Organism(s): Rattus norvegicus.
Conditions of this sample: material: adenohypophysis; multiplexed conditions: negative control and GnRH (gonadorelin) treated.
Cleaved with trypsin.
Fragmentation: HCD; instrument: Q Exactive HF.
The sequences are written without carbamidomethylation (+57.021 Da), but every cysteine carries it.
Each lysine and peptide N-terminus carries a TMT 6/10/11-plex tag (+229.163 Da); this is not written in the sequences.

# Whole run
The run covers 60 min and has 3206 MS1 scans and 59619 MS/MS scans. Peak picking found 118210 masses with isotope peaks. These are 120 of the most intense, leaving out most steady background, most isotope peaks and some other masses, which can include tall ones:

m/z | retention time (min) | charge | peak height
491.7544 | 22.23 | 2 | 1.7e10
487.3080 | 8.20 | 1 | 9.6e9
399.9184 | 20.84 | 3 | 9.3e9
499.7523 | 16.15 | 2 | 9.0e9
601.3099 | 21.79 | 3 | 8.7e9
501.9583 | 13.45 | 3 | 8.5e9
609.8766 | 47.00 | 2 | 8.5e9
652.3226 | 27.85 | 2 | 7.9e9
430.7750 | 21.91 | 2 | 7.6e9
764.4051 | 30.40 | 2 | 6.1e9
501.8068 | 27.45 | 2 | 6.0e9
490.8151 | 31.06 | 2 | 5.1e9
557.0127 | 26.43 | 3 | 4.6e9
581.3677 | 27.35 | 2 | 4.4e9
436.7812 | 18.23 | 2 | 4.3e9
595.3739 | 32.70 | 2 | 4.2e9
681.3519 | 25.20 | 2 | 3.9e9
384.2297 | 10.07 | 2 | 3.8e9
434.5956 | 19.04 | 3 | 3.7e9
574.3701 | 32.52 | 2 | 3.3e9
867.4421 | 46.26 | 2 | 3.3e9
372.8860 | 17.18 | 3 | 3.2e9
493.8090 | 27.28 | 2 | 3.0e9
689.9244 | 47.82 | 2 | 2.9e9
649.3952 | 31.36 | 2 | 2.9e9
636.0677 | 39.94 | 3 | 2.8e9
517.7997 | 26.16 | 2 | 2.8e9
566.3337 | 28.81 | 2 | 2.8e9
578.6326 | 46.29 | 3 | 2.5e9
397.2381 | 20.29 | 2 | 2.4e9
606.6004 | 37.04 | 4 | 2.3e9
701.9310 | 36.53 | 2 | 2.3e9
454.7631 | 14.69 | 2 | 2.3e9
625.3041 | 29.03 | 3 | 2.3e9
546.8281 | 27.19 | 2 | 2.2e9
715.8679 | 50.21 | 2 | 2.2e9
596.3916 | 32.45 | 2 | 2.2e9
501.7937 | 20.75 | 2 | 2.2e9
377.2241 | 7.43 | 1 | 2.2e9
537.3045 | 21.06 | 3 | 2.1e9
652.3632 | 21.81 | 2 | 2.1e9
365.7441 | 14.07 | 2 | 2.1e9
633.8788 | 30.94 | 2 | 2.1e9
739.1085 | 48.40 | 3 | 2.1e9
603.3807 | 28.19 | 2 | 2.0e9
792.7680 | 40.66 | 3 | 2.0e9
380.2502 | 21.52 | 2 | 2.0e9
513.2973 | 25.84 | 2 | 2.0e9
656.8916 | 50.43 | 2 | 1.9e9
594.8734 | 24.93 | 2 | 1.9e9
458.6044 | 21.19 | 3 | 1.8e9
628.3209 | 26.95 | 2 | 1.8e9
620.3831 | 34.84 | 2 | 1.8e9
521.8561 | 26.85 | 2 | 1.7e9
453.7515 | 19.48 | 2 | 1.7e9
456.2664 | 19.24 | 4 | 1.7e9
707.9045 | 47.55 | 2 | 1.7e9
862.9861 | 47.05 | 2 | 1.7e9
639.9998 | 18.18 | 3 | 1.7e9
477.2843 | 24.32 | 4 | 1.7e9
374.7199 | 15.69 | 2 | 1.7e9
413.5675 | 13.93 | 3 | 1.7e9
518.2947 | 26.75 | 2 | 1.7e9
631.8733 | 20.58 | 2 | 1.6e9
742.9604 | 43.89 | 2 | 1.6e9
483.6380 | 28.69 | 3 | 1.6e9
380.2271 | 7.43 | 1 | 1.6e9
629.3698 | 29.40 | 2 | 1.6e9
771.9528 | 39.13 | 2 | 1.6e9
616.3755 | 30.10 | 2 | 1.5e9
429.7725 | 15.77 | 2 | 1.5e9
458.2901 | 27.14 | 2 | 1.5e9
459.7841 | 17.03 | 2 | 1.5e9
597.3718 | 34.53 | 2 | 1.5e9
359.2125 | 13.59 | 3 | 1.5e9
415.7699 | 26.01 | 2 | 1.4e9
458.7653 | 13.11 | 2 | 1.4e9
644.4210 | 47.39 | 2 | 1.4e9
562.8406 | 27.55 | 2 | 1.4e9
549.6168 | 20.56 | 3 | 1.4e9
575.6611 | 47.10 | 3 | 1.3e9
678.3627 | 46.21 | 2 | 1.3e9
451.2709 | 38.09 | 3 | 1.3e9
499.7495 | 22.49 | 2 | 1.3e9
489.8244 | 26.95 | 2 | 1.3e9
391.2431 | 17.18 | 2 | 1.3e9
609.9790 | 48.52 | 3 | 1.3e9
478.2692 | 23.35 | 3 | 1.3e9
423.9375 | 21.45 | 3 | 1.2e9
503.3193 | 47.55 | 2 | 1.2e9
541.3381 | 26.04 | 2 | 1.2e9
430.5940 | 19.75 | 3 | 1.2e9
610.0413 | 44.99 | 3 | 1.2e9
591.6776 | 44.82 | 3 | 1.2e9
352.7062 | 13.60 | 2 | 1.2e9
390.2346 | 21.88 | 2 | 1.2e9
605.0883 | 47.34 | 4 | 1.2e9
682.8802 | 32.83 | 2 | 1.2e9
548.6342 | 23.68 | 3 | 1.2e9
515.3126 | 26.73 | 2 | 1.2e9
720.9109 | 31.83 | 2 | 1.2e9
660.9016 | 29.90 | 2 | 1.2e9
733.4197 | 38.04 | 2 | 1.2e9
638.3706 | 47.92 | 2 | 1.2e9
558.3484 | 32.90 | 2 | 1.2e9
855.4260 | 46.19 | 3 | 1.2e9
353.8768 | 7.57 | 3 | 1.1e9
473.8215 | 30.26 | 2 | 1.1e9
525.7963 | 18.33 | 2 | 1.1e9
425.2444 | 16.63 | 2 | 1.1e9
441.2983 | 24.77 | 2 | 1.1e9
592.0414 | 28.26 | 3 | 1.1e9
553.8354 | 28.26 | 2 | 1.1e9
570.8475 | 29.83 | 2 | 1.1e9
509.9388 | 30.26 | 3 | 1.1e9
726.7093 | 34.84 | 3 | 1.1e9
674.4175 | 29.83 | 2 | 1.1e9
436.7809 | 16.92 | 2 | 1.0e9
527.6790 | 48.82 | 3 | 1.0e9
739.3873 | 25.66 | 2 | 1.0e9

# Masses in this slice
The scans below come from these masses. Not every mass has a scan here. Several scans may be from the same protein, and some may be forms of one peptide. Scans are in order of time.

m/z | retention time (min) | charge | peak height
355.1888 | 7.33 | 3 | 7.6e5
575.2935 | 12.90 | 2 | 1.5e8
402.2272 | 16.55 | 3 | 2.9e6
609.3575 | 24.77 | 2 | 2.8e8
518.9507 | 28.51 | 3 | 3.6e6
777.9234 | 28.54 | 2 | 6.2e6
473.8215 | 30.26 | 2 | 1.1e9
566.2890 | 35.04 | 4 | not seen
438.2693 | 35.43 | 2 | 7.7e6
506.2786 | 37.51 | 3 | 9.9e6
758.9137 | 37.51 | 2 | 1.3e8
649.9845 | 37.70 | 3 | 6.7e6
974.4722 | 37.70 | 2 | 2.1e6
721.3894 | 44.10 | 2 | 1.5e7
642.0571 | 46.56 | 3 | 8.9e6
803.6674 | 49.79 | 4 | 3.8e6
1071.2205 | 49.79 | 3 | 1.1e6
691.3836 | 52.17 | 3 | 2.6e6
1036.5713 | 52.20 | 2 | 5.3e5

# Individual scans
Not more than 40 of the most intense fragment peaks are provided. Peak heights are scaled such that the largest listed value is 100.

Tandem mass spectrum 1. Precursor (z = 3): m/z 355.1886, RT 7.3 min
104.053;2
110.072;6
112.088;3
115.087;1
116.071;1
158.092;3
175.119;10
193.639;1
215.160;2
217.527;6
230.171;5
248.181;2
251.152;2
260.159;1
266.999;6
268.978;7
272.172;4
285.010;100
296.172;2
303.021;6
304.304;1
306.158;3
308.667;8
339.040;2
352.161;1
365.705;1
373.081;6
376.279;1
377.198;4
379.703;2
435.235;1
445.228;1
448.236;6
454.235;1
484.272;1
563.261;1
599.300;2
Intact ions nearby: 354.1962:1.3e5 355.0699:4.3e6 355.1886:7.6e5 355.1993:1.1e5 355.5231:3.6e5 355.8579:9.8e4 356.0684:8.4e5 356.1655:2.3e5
ID: RDDAAMR, 0.99
Protein: Chromodomain-helicase-DNA-binding protein 6 (Chd6, D3ZA12)
Fragment annotation:
104.053;2 (imm. M)
110.072;6 (none)
112.088;3 (imm. R-NH3)
115.087;1 (none)
116.071;1 (none)
158.092;3 (y1-NH3)
175.119;10 (y1)
193.639;1 (b1²⁺)
215.160;2 (none)
217.527;6 (none)
230.171;5 (cleaved tag)
248.181;2 (none)
251.152;2 (b2²⁺)
260.159;1 (none)
266.999;6 (none)
268.978;7 (none)
272.172;4 (none)
285.010;100 (none)
296.172;2 (none)
303.021;6 (none)
304.304;1 (none)
306.158;3 (y2)
308.667;8 (b3²⁺)
339.040;2 (none)
352.161;1 (none)
365.705;1 (none)
373.081;6 (none)
376.279;1 (none)
377.198;4 (y3)
379.703;2 (b5²⁺)
435.235;1 (none)
445.228;1 (b6²⁺)
448.236;6 (y4)
454.235;1 (none)
484.272;1 (b2-NH3)
563.261;1 (y5)
599.300;2 (b3-NH3)

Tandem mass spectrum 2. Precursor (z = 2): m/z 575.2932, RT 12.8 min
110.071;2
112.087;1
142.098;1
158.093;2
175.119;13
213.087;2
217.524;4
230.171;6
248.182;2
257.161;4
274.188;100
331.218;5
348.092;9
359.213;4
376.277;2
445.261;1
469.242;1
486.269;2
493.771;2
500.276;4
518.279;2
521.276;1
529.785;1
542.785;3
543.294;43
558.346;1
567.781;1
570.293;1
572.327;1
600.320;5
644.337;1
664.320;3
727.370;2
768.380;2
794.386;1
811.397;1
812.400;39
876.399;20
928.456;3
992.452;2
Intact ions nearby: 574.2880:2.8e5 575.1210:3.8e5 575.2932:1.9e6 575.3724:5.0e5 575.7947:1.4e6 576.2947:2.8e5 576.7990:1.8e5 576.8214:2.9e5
ID: EM[Oxidation]GTPDVR, 0.80
Protein: Large ribosomal subunit protein eL31 (Rpl31, P62902), if the peptide is right
Fragment annotation:
110.071;2 (none)
112.087;1 (imm. R-NH3)
142.098;1 (none)
158.093;2 (y1-NH3)
175.119;13 (y1)
213.087;2 (PD internal)
217.524;4 (none)
230.171;6 (cleaved tag)
248.182;2 (none)
257.161;4 (y2-NH3)
274.188;100 (y2)
331.218;5 (a1)
348.092;9 (none)
359.213;4 (b1)
376.277;2 (none)
445.261;1 (none)
469.242;1 (y4-NH3)
486.269;2 (y4)
493.771;2 (none)
500.276;4 (none)
518.279;2 (none)
521.276;1 (none)
529.785;1 (none)
542.785;3 (none)
543.294;43 (prec-CH4SO²⁺)
558.346;1 (none)
567.781;1 (none)
570.293;1 (y5-NH3)
572.327;1 (none)
600.320;5 (b4-CH4SO)
644.337;1 (y6)
664.320;3 (b4)
727.370;2 (y7-CH4SO)
768.380;2 (none)
794.386;1 (none)
811.397;1 (none)
812.400;39 (b6-CH4SO)
876.399;20 (b6)
928.456;3 (none)
992.452;2 (none)

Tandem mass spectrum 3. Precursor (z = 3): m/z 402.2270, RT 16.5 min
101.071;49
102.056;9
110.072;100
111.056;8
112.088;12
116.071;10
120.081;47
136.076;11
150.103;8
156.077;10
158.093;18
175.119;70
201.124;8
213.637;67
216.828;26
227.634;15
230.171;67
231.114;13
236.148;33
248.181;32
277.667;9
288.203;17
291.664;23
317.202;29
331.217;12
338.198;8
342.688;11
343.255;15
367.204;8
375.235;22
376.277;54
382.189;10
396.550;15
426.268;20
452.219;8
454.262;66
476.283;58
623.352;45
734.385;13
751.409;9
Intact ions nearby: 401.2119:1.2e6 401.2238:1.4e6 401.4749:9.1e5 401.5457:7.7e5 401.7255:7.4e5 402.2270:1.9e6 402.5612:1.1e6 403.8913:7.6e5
ID: SHQFTSLR, 0.99
Protein: Kinesin-like protein KIF1B (Kif1b, O88658)
Fragment annotation:
101.071;49 (imm. Q)
102.056;9 (none)
110.072;100 (imm. H)
111.056;8 (none)
112.088;12 (imm. R-NH3)
116.071;10 (none)
120.081;47 (imm. F)
136.076;11 (none)
150.103;8 (none)
156.077;10 (none)
158.093;18 (y1-NH3)
175.119;70 (y1)
201.124;8 (SL internal)
213.637;67 (none)
216.828;26 (none)
227.634;15 (b2²⁺)
230.171;67 (cleaved tag)
231.114;13 (none)
236.148;33 (none)
248.181;32 (none)
277.667;9 (none)
288.203;17 (y2)
291.664;23 (b3²⁺)
317.202;29 (b1)
331.217;12 (none)
338.198;8 (none)
342.688;11 (none)
343.255;15 (none)
367.204;8 (y6-H2O²⁺)
375.235;22 (y3)
376.277;54 (none)
382.189;10 (none)
396.550;15 (prec-NH3³⁺)
426.268;20 (a2)
452.219;8 (none)
454.262;66 (b2)
476.283;58 (y4)
623.352;45 (y5)
734.385;13 (y6-NH3)
751.409;9 (y6)

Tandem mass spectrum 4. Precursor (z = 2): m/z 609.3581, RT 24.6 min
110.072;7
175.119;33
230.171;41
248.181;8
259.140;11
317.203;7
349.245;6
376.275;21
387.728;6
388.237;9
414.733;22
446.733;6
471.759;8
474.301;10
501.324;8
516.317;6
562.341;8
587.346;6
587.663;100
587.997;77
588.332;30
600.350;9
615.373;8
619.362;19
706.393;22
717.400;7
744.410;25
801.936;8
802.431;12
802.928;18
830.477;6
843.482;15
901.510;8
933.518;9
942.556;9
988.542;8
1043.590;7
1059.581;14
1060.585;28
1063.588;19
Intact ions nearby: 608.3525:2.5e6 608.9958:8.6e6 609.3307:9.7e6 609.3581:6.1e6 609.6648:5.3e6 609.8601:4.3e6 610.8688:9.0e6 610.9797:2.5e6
ID: SAINEVVTR, 0.99
Protein: Large ribosomal subunit protein eL31 (Rpl31, P62902)
Fragment annotation:
110.072;7 (none)
175.119;33 (y1)
230.171;41 (cleaved tag)
248.181;8 (none)
259.140;11 (y2-NH3)
317.203;7 (b1)
349.245;6 (none)
376.275;21 (none)
387.728;6 (none)
388.237;9 (b2)
414.733;22 (none)
446.733;6 (none)
471.759;8 (none)
474.301;10 (y4)
501.324;8 (b3)
516.317;6 (none)
562.341;8 (none)
587.346;6 (none)
587.663;100 (none)
587.997;77 (none)
588.332;30 (none)
600.350;9 (prec-H2O²⁺)
615.373;8 (b4)
619.362;19 (none)
706.393;22 (none)
717.400;7 (y6)
744.410;25 (b5)
801.936;8 (none)
802.431;12 (none)
802.928;18 (none)
830.477;6 (y7)
843.482;15 (b6)
901.510;8 (y8)
933.518;9 (none)
942.556;9 (b7)
988.542;8 (none)
1043.590;7 (b8)
1059.581;14 (none)
1060.585;28 (none)
1063.588;19 (none)

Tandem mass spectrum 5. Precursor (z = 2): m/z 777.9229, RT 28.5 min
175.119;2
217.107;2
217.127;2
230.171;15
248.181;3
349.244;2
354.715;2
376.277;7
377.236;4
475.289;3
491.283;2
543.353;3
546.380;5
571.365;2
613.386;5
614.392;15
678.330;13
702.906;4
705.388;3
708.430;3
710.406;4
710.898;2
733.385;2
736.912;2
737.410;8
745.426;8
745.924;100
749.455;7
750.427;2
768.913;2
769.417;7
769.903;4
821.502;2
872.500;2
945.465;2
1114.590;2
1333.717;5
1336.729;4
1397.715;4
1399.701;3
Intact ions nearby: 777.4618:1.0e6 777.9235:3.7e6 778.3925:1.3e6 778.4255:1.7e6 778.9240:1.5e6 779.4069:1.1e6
ID: FNQNM[Oxidation]EGLK, 0.90
Protein: Apolipoprotein A-IV (Apoa4, P02651)
Fragment annotation:
175.119;2 (none)
217.107;2 (none)
217.127;2 (none)
230.171;15 (cleaved tag)
248.181;3 (none)
349.244;2 (a1)
354.715;2 (none)
376.277;7 (y1)
377.236;4 (b1)
475.289;3 (none)
491.283;2 (b2)
543.353;3 (none)
546.380;5 (y3)
571.365;2 (none)
613.386;5 (none)
614.392;15 (none)
678.330;13 (none)
702.906;4 (none)
705.388;3 (a4)
708.430;3 (none)
710.406;4 (none)
710.898;2 (none)
733.385;2 (b4)
736.912;2 (none)
737.410;8 (none)
745.426;8 (none)
745.924;100 (prec-CH4SO²⁺)
749.455;7 (none)
750.427;2 (none)
768.913;2 (prec-H2O²⁺)
769.417;7 (prec-NH3²⁺)
769.903;4 (none)
821.502;2 (none)
872.500;2 (y6-CH4SO)
945.465;2 (b6-CH4SO)
1114.590;2 (none)
1333.717;5 (none)
1336.729;4 (none)
1397.715;4 (none)
1399.701;3 (none)

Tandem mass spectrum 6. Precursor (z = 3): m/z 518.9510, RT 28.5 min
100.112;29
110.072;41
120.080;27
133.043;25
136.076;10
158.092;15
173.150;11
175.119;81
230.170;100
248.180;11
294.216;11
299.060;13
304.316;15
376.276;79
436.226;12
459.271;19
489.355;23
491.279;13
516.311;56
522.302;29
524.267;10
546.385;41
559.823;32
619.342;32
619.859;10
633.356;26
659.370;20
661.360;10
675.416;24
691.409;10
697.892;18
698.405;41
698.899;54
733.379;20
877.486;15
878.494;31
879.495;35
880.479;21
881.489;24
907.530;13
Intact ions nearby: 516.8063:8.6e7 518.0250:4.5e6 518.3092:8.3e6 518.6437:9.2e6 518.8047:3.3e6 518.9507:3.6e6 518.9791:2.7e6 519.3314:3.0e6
The same neutral mass as scan 5, at another charge and at about the same time. Recurring here: scan 5's b2, b4, y1 and y3.
ID: FNQNM[Oxidation]EGLK, 0.99
Protein: Apolipoprotein A-IV (Apoa4, P02651)
Fragment annotation:
100.112;29 (none)
110.072;41 (none)
120.080;27 (imm. F)
133.043;25 (none)
136.076;10 (none)
158.092;15 (none)
173.150;11 (none)
175.119;81 (none)
230.170;100 (cleaved tag)
248.180;11 (none)
294.216;11 (none)
299.060;13 (none)
304.316;15 (none)
376.276;79 (y1)
436.226;12 (none)
459.271;19 (none)
489.355;23 (y2)
491.279;13 (b2)
516.311;56 (none)
522.302;29 (none)
524.267;10 (y7-NH3²⁺)
546.385;41 (y3)
559.823;32 (none)
619.342;32 (b3)
619.859;10 (none)
633.356;26 (none)
659.370;20 (none)
661.360;10 (none)
675.416;24 (y4)
691.409;10 (none)
697.892;18 (none)
698.405;41 (none)
698.899;54 (none)
733.379;20 (b4)
877.486;15 (none)
878.494;31 (none)
879.495;35 (none)
880.479;21 (none)
881.489;24 (none)
907.530;13 (none)

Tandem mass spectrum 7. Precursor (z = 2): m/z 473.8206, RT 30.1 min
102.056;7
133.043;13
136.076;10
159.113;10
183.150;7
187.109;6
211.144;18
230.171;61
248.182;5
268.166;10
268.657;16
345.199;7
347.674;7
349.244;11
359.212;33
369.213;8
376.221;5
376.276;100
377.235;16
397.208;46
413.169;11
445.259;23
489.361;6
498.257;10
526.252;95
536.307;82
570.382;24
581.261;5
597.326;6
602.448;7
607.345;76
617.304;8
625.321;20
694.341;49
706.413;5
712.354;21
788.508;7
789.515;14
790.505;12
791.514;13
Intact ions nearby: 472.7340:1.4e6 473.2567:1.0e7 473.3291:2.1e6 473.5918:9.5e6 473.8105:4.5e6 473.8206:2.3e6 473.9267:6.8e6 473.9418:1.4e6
ID: not identified

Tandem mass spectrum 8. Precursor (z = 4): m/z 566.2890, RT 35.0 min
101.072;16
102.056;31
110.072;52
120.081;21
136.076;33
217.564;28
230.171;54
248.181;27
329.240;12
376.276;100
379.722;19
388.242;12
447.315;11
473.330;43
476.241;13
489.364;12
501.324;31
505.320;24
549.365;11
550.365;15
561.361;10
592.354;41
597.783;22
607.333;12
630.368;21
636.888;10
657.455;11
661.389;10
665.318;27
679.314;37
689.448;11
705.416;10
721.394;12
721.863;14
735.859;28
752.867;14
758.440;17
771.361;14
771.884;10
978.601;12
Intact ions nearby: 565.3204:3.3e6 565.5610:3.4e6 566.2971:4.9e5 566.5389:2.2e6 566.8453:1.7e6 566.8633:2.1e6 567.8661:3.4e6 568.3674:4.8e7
ID: TGLEQGNDAGYLAESEK and a sodium ion in place of a proton (+21.982 Da), position not fixed by the fragments, 0.90
Protein: Trifunctional enzyme subunit alpha, mitochondrial (Hadha, Q64428)
Fragment annotation:
101.072;16 (imm. Q)
102.056;31 (imm. E)
110.072;52 (none)
120.081;21 (none)
136.076;33 (imm. Y)
217.564;28 (none)
230.171;54 (cleaved tag)
248.181;27 (none)
329.240;12 (none)
376.276;100 (y1)
379.722;19 (none)
388.242;12 (b2)
447.315;11 (none)
473.330;43 (a3)
476.241;13 (none)
489.364;12 (none)
501.324;31 (b3)
505.320;24 (y2)
549.365;11 (none)
550.365;15 (none)
561.361;10 (none)
592.354;41 (y3)
597.783;22 (none)
607.333;12 (none)
630.368;21 (b4)
636.888;10 (none)
657.455;11 (none)
661.389;10 (none)
665.318;27 (none)
679.314;37 (none)
689.448;11 (none)
705.416;10 (none)
721.394;12 (y4)
721.863;14 (none)
735.859;28 (none)
752.867;14 (y12²⁺)
758.440;17 (none)
771.361;14 (none)
771.884;10 (none)
978.601;12 (none)

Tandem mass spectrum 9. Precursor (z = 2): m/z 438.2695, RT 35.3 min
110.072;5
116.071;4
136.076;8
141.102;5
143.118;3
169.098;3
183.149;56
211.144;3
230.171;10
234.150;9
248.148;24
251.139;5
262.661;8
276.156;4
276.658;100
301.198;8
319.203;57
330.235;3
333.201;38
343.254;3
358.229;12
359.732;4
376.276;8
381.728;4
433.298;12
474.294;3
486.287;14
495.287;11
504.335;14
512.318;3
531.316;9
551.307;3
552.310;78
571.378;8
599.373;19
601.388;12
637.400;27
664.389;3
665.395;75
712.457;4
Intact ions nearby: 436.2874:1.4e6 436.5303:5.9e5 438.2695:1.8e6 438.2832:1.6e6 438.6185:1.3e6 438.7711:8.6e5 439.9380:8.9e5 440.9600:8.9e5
ID: unidentified

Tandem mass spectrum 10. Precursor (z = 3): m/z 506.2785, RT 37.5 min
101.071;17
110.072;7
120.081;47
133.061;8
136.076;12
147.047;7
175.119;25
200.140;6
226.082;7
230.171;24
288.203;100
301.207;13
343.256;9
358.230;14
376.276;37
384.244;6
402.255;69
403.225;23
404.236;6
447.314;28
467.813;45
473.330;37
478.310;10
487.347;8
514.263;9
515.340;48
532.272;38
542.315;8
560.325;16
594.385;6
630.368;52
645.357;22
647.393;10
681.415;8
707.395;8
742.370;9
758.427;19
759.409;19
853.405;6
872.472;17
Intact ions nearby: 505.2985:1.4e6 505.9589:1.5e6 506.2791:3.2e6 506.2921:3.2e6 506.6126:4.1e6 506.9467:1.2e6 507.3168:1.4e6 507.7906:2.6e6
ID: ATIDQNLEDLR, 0.99
Protein: Apolipoprotein A-IV (Apoa4, P02651)
Fragment annotation:
101.071;17 (imm. Q)
110.072;7 (none)
120.081;47 (none)
133.061;8 (none)
136.076;12 (none)
147.047;7 (none)
175.119;25 (y1)
200.140;6 (none)
226.082;7 (none)
230.171;24 (cleaved tag)
288.203;100 (y2)
301.207;13 (b1)
343.256;9 (none)
358.230;14 (none)
376.276;37 (none)
384.244;6 (b2-H2O)
402.255;69 (b2)
403.225;23 (none)
404.236;6 (none)
447.314;28 (none)
467.813;45 (none)
473.330;37 (none)
478.310;10 (none)
487.347;8 (a3)
514.263;9 (y4-H2O)
515.340;48 (b3)
532.272;38 (y4)
542.315;8 (none)
560.325;16 (none)
594.385;6 (none)
630.368;52 (b4)
645.357;22 (y5)
647.393;10 (none)
681.415;8 (none)
707.395;8 (none)
742.370;9 (y6-NH3)
758.427;19 (b5)
759.409;19 (y6)
853.405;6 (none)
872.472;17 (b6)

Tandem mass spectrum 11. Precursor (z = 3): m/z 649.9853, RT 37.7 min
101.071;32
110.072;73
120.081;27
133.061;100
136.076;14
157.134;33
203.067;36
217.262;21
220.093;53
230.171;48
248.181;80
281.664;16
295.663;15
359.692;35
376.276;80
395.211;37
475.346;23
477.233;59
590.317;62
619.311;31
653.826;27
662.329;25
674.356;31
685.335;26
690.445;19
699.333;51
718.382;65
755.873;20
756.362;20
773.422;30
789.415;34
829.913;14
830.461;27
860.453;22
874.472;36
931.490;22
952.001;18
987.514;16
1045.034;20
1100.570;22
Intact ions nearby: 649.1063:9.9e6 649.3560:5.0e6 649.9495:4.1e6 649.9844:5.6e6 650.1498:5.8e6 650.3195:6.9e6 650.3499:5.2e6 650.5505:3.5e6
ID: EVESVTPEHCIFASN, 0.99
Protein: Trifunctional enzyme subunit alpha, mitochondrial (Hadha, Q64428)
Fragment annotation:
101.071;32 (none)
110.072;73 (imm. H)
120.081;27 (imm. F)
133.061;100 (y1)
136.076;14 (none)
157.134;33 (none)
203.067;36 (y2-NH3)
217.262;21 (none)
220.093;53 (y2)
230.171;48 (cleaved tag)
248.181;80 (none)
281.664;16 (none)
295.663;15 (none)
359.692;35 (none)
376.276;80 (none)
395.211;37 (none)
475.346;23 (none)
477.233;59 (none)
590.317;62 (none)
619.311;31 (b9²⁺)
653.826;27 (none)
662.329;25 (none)
674.356;31 (b4)
685.335;26 (none)
690.445;19 (none)
699.333;51 (b10²⁺)
718.382;65 (none)
755.873;20 (b11²⁺)
756.362;20 (none)
773.422;30 (b5)
789.415;34 (none)
829.913;14 (none)
830.461;27 (none)
860.453;22 (none)
874.472;36 (b6)
931.490;22 (none)
952.001;18 (none)
987.514;16 (none)
1045.034;20 (none)
1100.570;22 (b8)

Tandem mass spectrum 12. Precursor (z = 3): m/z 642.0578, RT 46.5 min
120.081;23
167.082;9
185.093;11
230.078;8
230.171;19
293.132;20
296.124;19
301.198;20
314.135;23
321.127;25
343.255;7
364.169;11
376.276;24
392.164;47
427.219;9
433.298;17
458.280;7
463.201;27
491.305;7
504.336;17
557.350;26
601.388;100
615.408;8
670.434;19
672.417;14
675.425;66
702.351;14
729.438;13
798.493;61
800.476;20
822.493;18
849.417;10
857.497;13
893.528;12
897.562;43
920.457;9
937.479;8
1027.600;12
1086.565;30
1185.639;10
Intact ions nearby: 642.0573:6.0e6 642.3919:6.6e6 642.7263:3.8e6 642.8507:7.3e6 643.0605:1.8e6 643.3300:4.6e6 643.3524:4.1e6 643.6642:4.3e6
ID: EVVLQVPSELPAGK, 0.99
Protein: Desmocollin 2 (Dsc2, D3ZJR7)
Fragment annotation:
120.081;23 (none)
167.082;9 (PS-H2O internal)
185.093;11 (PS internal)
230.078;8 (none)
230.171;19 (cleaved tag)
293.132;20 (none)
296.124;19 (PSE-H2O internal)
301.198;20 (y4²⁺)
314.135;23 (PSE internal)
321.127;25 (none)
343.255;7 (none)
364.169;11 (none)
376.276;24 (y1)
392.164;47 (none)
427.219;9 (PSEL internal)
433.298;17 (y2)
458.280;7 (b2)
463.201;27 (none)
491.305;7 (none)
504.336;17 (y3)
557.350;26 (b3)
601.388;100 (y4)
615.408;8 (none)
670.434;19 (b4)
672.417;14 (none)
675.425;66 (none)
702.351;14 (none)
729.438;13 (none)
798.493;61 (b5)
800.476;20 (none)
822.493;18 (none)
849.417;10 (none)
857.497;13 (none)
893.528;12 (none)
897.562;43 (b6)
920.457;9 (none)
937.479;8 (none)
1027.600;12 (y8)
1086.565;30 (none)
1185.639;10 (none)

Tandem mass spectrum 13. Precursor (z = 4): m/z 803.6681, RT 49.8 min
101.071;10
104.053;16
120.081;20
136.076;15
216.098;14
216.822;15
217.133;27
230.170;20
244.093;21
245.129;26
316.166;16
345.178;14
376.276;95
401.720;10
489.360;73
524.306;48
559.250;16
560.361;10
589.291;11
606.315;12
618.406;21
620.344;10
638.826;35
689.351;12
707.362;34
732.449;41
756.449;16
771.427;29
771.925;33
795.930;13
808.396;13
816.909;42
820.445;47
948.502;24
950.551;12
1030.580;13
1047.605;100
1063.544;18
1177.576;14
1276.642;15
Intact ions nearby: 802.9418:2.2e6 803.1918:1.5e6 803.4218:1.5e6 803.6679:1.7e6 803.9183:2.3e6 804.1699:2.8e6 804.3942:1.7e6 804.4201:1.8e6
ID: M[Oxidation]QTTIQDNVENLQSSMVPFANELK, 0.99
Protein: Apolipoprotein A-IV (Apoa4, P02651)
Fragment annotation:
101.071;10 (imm. Q)
104.053;16 (imm. M)
120.081;20 (imm. F)
136.076;15 (none)
216.098;14 (QS internal)
216.822;15 (none)
217.133;27 (PF-CO internal)
230.170;20 (cleaved tag)
244.093;21 (QD internal)
245.129;26 (PF internal)
316.166;16 (PFA internal)
345.178;14 (none)
376.276;95 (y1)
401.720;10 (none)
489.360;73 (y2)
524.306;48 (y7²⁺)
559.250;16 (PFANE internal)
560.361;10 (none)
589.291;11 (b3-NH3)
606.315;12 (b3)
618.406;21 (y3)
620.344;10 (none)
638.826;35 (none)
689.351;12 (b4-H2O)
707.362;34 (b4)
732.449;41 (y4)
756.449;16 (b5-CH4SO)
771.427;29 (none)
771.925;33 (none)
795.930;13 (none)
808.396;13 (none)
816.909;42 (none)
820.445;47 (b5)
948.502;24 (b6)
950.551;12 (y6)
1030.580;13 (y7-NH3)
1047.605;100 (y7)
1063.544;18 (none)
1177.576;14 (b8)
1276.642;15 (b9)

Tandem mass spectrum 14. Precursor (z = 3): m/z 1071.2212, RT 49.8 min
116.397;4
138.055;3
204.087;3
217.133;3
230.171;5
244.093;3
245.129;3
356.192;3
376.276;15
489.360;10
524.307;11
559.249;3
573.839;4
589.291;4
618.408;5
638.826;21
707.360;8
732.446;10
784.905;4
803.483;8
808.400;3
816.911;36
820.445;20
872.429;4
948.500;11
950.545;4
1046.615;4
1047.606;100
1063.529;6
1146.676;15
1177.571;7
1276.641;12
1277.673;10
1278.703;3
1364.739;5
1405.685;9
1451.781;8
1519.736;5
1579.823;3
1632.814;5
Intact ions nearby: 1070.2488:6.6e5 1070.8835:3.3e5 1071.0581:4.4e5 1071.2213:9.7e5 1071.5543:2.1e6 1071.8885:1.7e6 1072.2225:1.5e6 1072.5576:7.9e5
The same neutral mass as scan 13, in a different charge state and at about the same time. Shared peaks include scan 13's b9, y1, y2, y3, y4, y6, y7 and y7²⁺.
ID: M[Oxidation]QTTIQDNVENLQSSMVPFANELK, 0.99
Protein: Apolipoprotein A-IV (Apoa4, P02651)
Fragment annotation:
116.397;4 (none)
138.055;3 (none)
204.087;3 (none)
217.133;3 (PF-CO internal)
230.171;5 (cleaved tag)
244.093;3 (QD internal)
245.129;3 (PF internal)
356.192;3 (NLQ internal)
376.276;15 (y1)
489.360;10 (y2)
524.307;11 (y7²⁺)
559.249;3 (PFANE internal)
573.839;4 (y8²⁺)
589.291;4 (b3-NH3)
618.408;5 (y3)
638.826;21 (none)
707.360;8 (b4)
732.446;10 (y4)
784.905;4 (none)
803.483;8 (y5)
808.400;3 (none)
816.911;36 (none)
820.445;20 (b5)
872.429;4 (none)
948.500;11 (b6)
950.545;4 (y6)
1046.615;4 (none)
1047.606;100 (y7)
1063.529;6 (b7)
1146.676;15 (y8)
1177.571;7 (b8)
1276.641;12 (b9)
1277.673;10 (none)
1278.703;3 (none)
1364.739;5 (y10)
1405.685;9 (b10)
1451.781;8 (y11)
1519.736;5 (b11)
1579.823;3 (y12)
1632.814;5 (b12)

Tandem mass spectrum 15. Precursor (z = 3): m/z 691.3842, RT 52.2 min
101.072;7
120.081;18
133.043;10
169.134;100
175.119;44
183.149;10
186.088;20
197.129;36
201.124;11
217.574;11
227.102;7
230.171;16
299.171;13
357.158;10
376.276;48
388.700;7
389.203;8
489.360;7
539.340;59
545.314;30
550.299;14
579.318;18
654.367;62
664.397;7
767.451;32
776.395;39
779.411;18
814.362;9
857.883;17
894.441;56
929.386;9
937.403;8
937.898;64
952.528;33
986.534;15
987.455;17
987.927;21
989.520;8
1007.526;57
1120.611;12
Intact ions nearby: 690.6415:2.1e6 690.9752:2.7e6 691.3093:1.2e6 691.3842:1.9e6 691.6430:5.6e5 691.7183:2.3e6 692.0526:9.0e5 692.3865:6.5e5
ID: DSIFSN[Deamidated]LIGQLDYK, 0.99
Protein: Trifunctional enzyme subunit alpha, mitochondrial (Hadha, Q64428)
Fragment annotation:
101.072;7 (imm. Q)
120.081;18 (imm. F)
133.043;10 (none)
169.134;100 (none)
175.119;44 (none)
183.149;10 (none)
186.088;20 (GQ internal)
197.129;36 (none)
201.124;11 (SI internal)
217.574;11 (none)
227.102;7 (none)
230.171;16 (cleaved tag)
299.171;13 (IGQ internal)
357.158;10 (none)
376.276;48 (y1)
388.700;7 (none)
389.203;8 (none)
489.360;7 (none)
539.340;59 (y2)
545.314;30 (b3)
550.299;14 (none)
579.318;18 (none)
654.367;62 (y3)
664.397;7 (none)
767.451;32 (y4)
776.395;39 (none)
779.411;18 (b5)
814.362;9 (none)
857.883;17 (none)
894.441;56 (b6)
929.386;9 (none)
937.403;8 (none)
937.898;64 (none)
952.528;33 (y6)
986.534;15 (none)
987.455;17 (none)
987.927;21 (none)
989.520;8 (b7-H2O)
1007.526;57 (b7)
1120.611;12 (b8)

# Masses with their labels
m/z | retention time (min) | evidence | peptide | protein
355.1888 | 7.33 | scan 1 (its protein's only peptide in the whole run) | RDDAAMR | Chd6 (rests on one peptide)
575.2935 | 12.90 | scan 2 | EM[Oxidation]GTPDVR (uncertain) | Rpl31, if the peptide is right
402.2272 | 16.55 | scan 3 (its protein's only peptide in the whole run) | SHQFTSLR | Kif1b (rests on one peptide)
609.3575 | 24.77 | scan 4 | SAINEVVTR | Rpl31
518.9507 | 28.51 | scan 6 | FNQNM[Oxidation]EGLK | Apoa4
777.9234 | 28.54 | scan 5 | FNQNM[Oxidation]EGLK | Apoa4
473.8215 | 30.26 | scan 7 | unknown | -
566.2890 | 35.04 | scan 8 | TGLEQGNDAGYLAESEK with a sodium ion in place of a proton (+21.982 Da); the site is not settled | Hadha
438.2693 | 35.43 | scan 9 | unknown | -
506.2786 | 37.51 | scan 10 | ATIDQNLEDLR | Apoa4
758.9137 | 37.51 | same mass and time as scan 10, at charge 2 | ATIDQNLEDLR | Apoa4
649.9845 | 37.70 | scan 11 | EVESVTPEHCIFASN | Hadha
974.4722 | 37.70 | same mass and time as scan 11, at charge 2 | EVESVTPEHCIFASN | Hadha
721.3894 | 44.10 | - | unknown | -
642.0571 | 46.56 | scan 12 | EVVLQVPSELPAGK | Dsc2
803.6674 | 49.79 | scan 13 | M[Oxidation]QTTIQDNVENLQSSMVPFANELK | Apoa4
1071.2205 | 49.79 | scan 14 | M[Oxidation]QTTIQDNVENLQSSMVPFANELK | Apoa4
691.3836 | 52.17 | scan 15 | DSIFSN[Deamidated]LIGQLDYK | Hadha
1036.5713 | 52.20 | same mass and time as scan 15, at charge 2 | DSIFSN[Deamidated]LIGQLDYK | Hadha

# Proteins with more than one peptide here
- Scans 5, 6, 10, 13 and 14: 3 peptides of Apolipoprotein A-IV (Apoa4, P02651). These scans cover residues 164-187, 190-198 and 210-220 of its 391 residues.
- Scans 8, 11 and 15: 3 peptides of Trifunctional enzyme subunit alpha, mitochondrial (Hadha, Q64428). These scans cover residues 310-326, 423-436 and 461-475 of its 763 residues.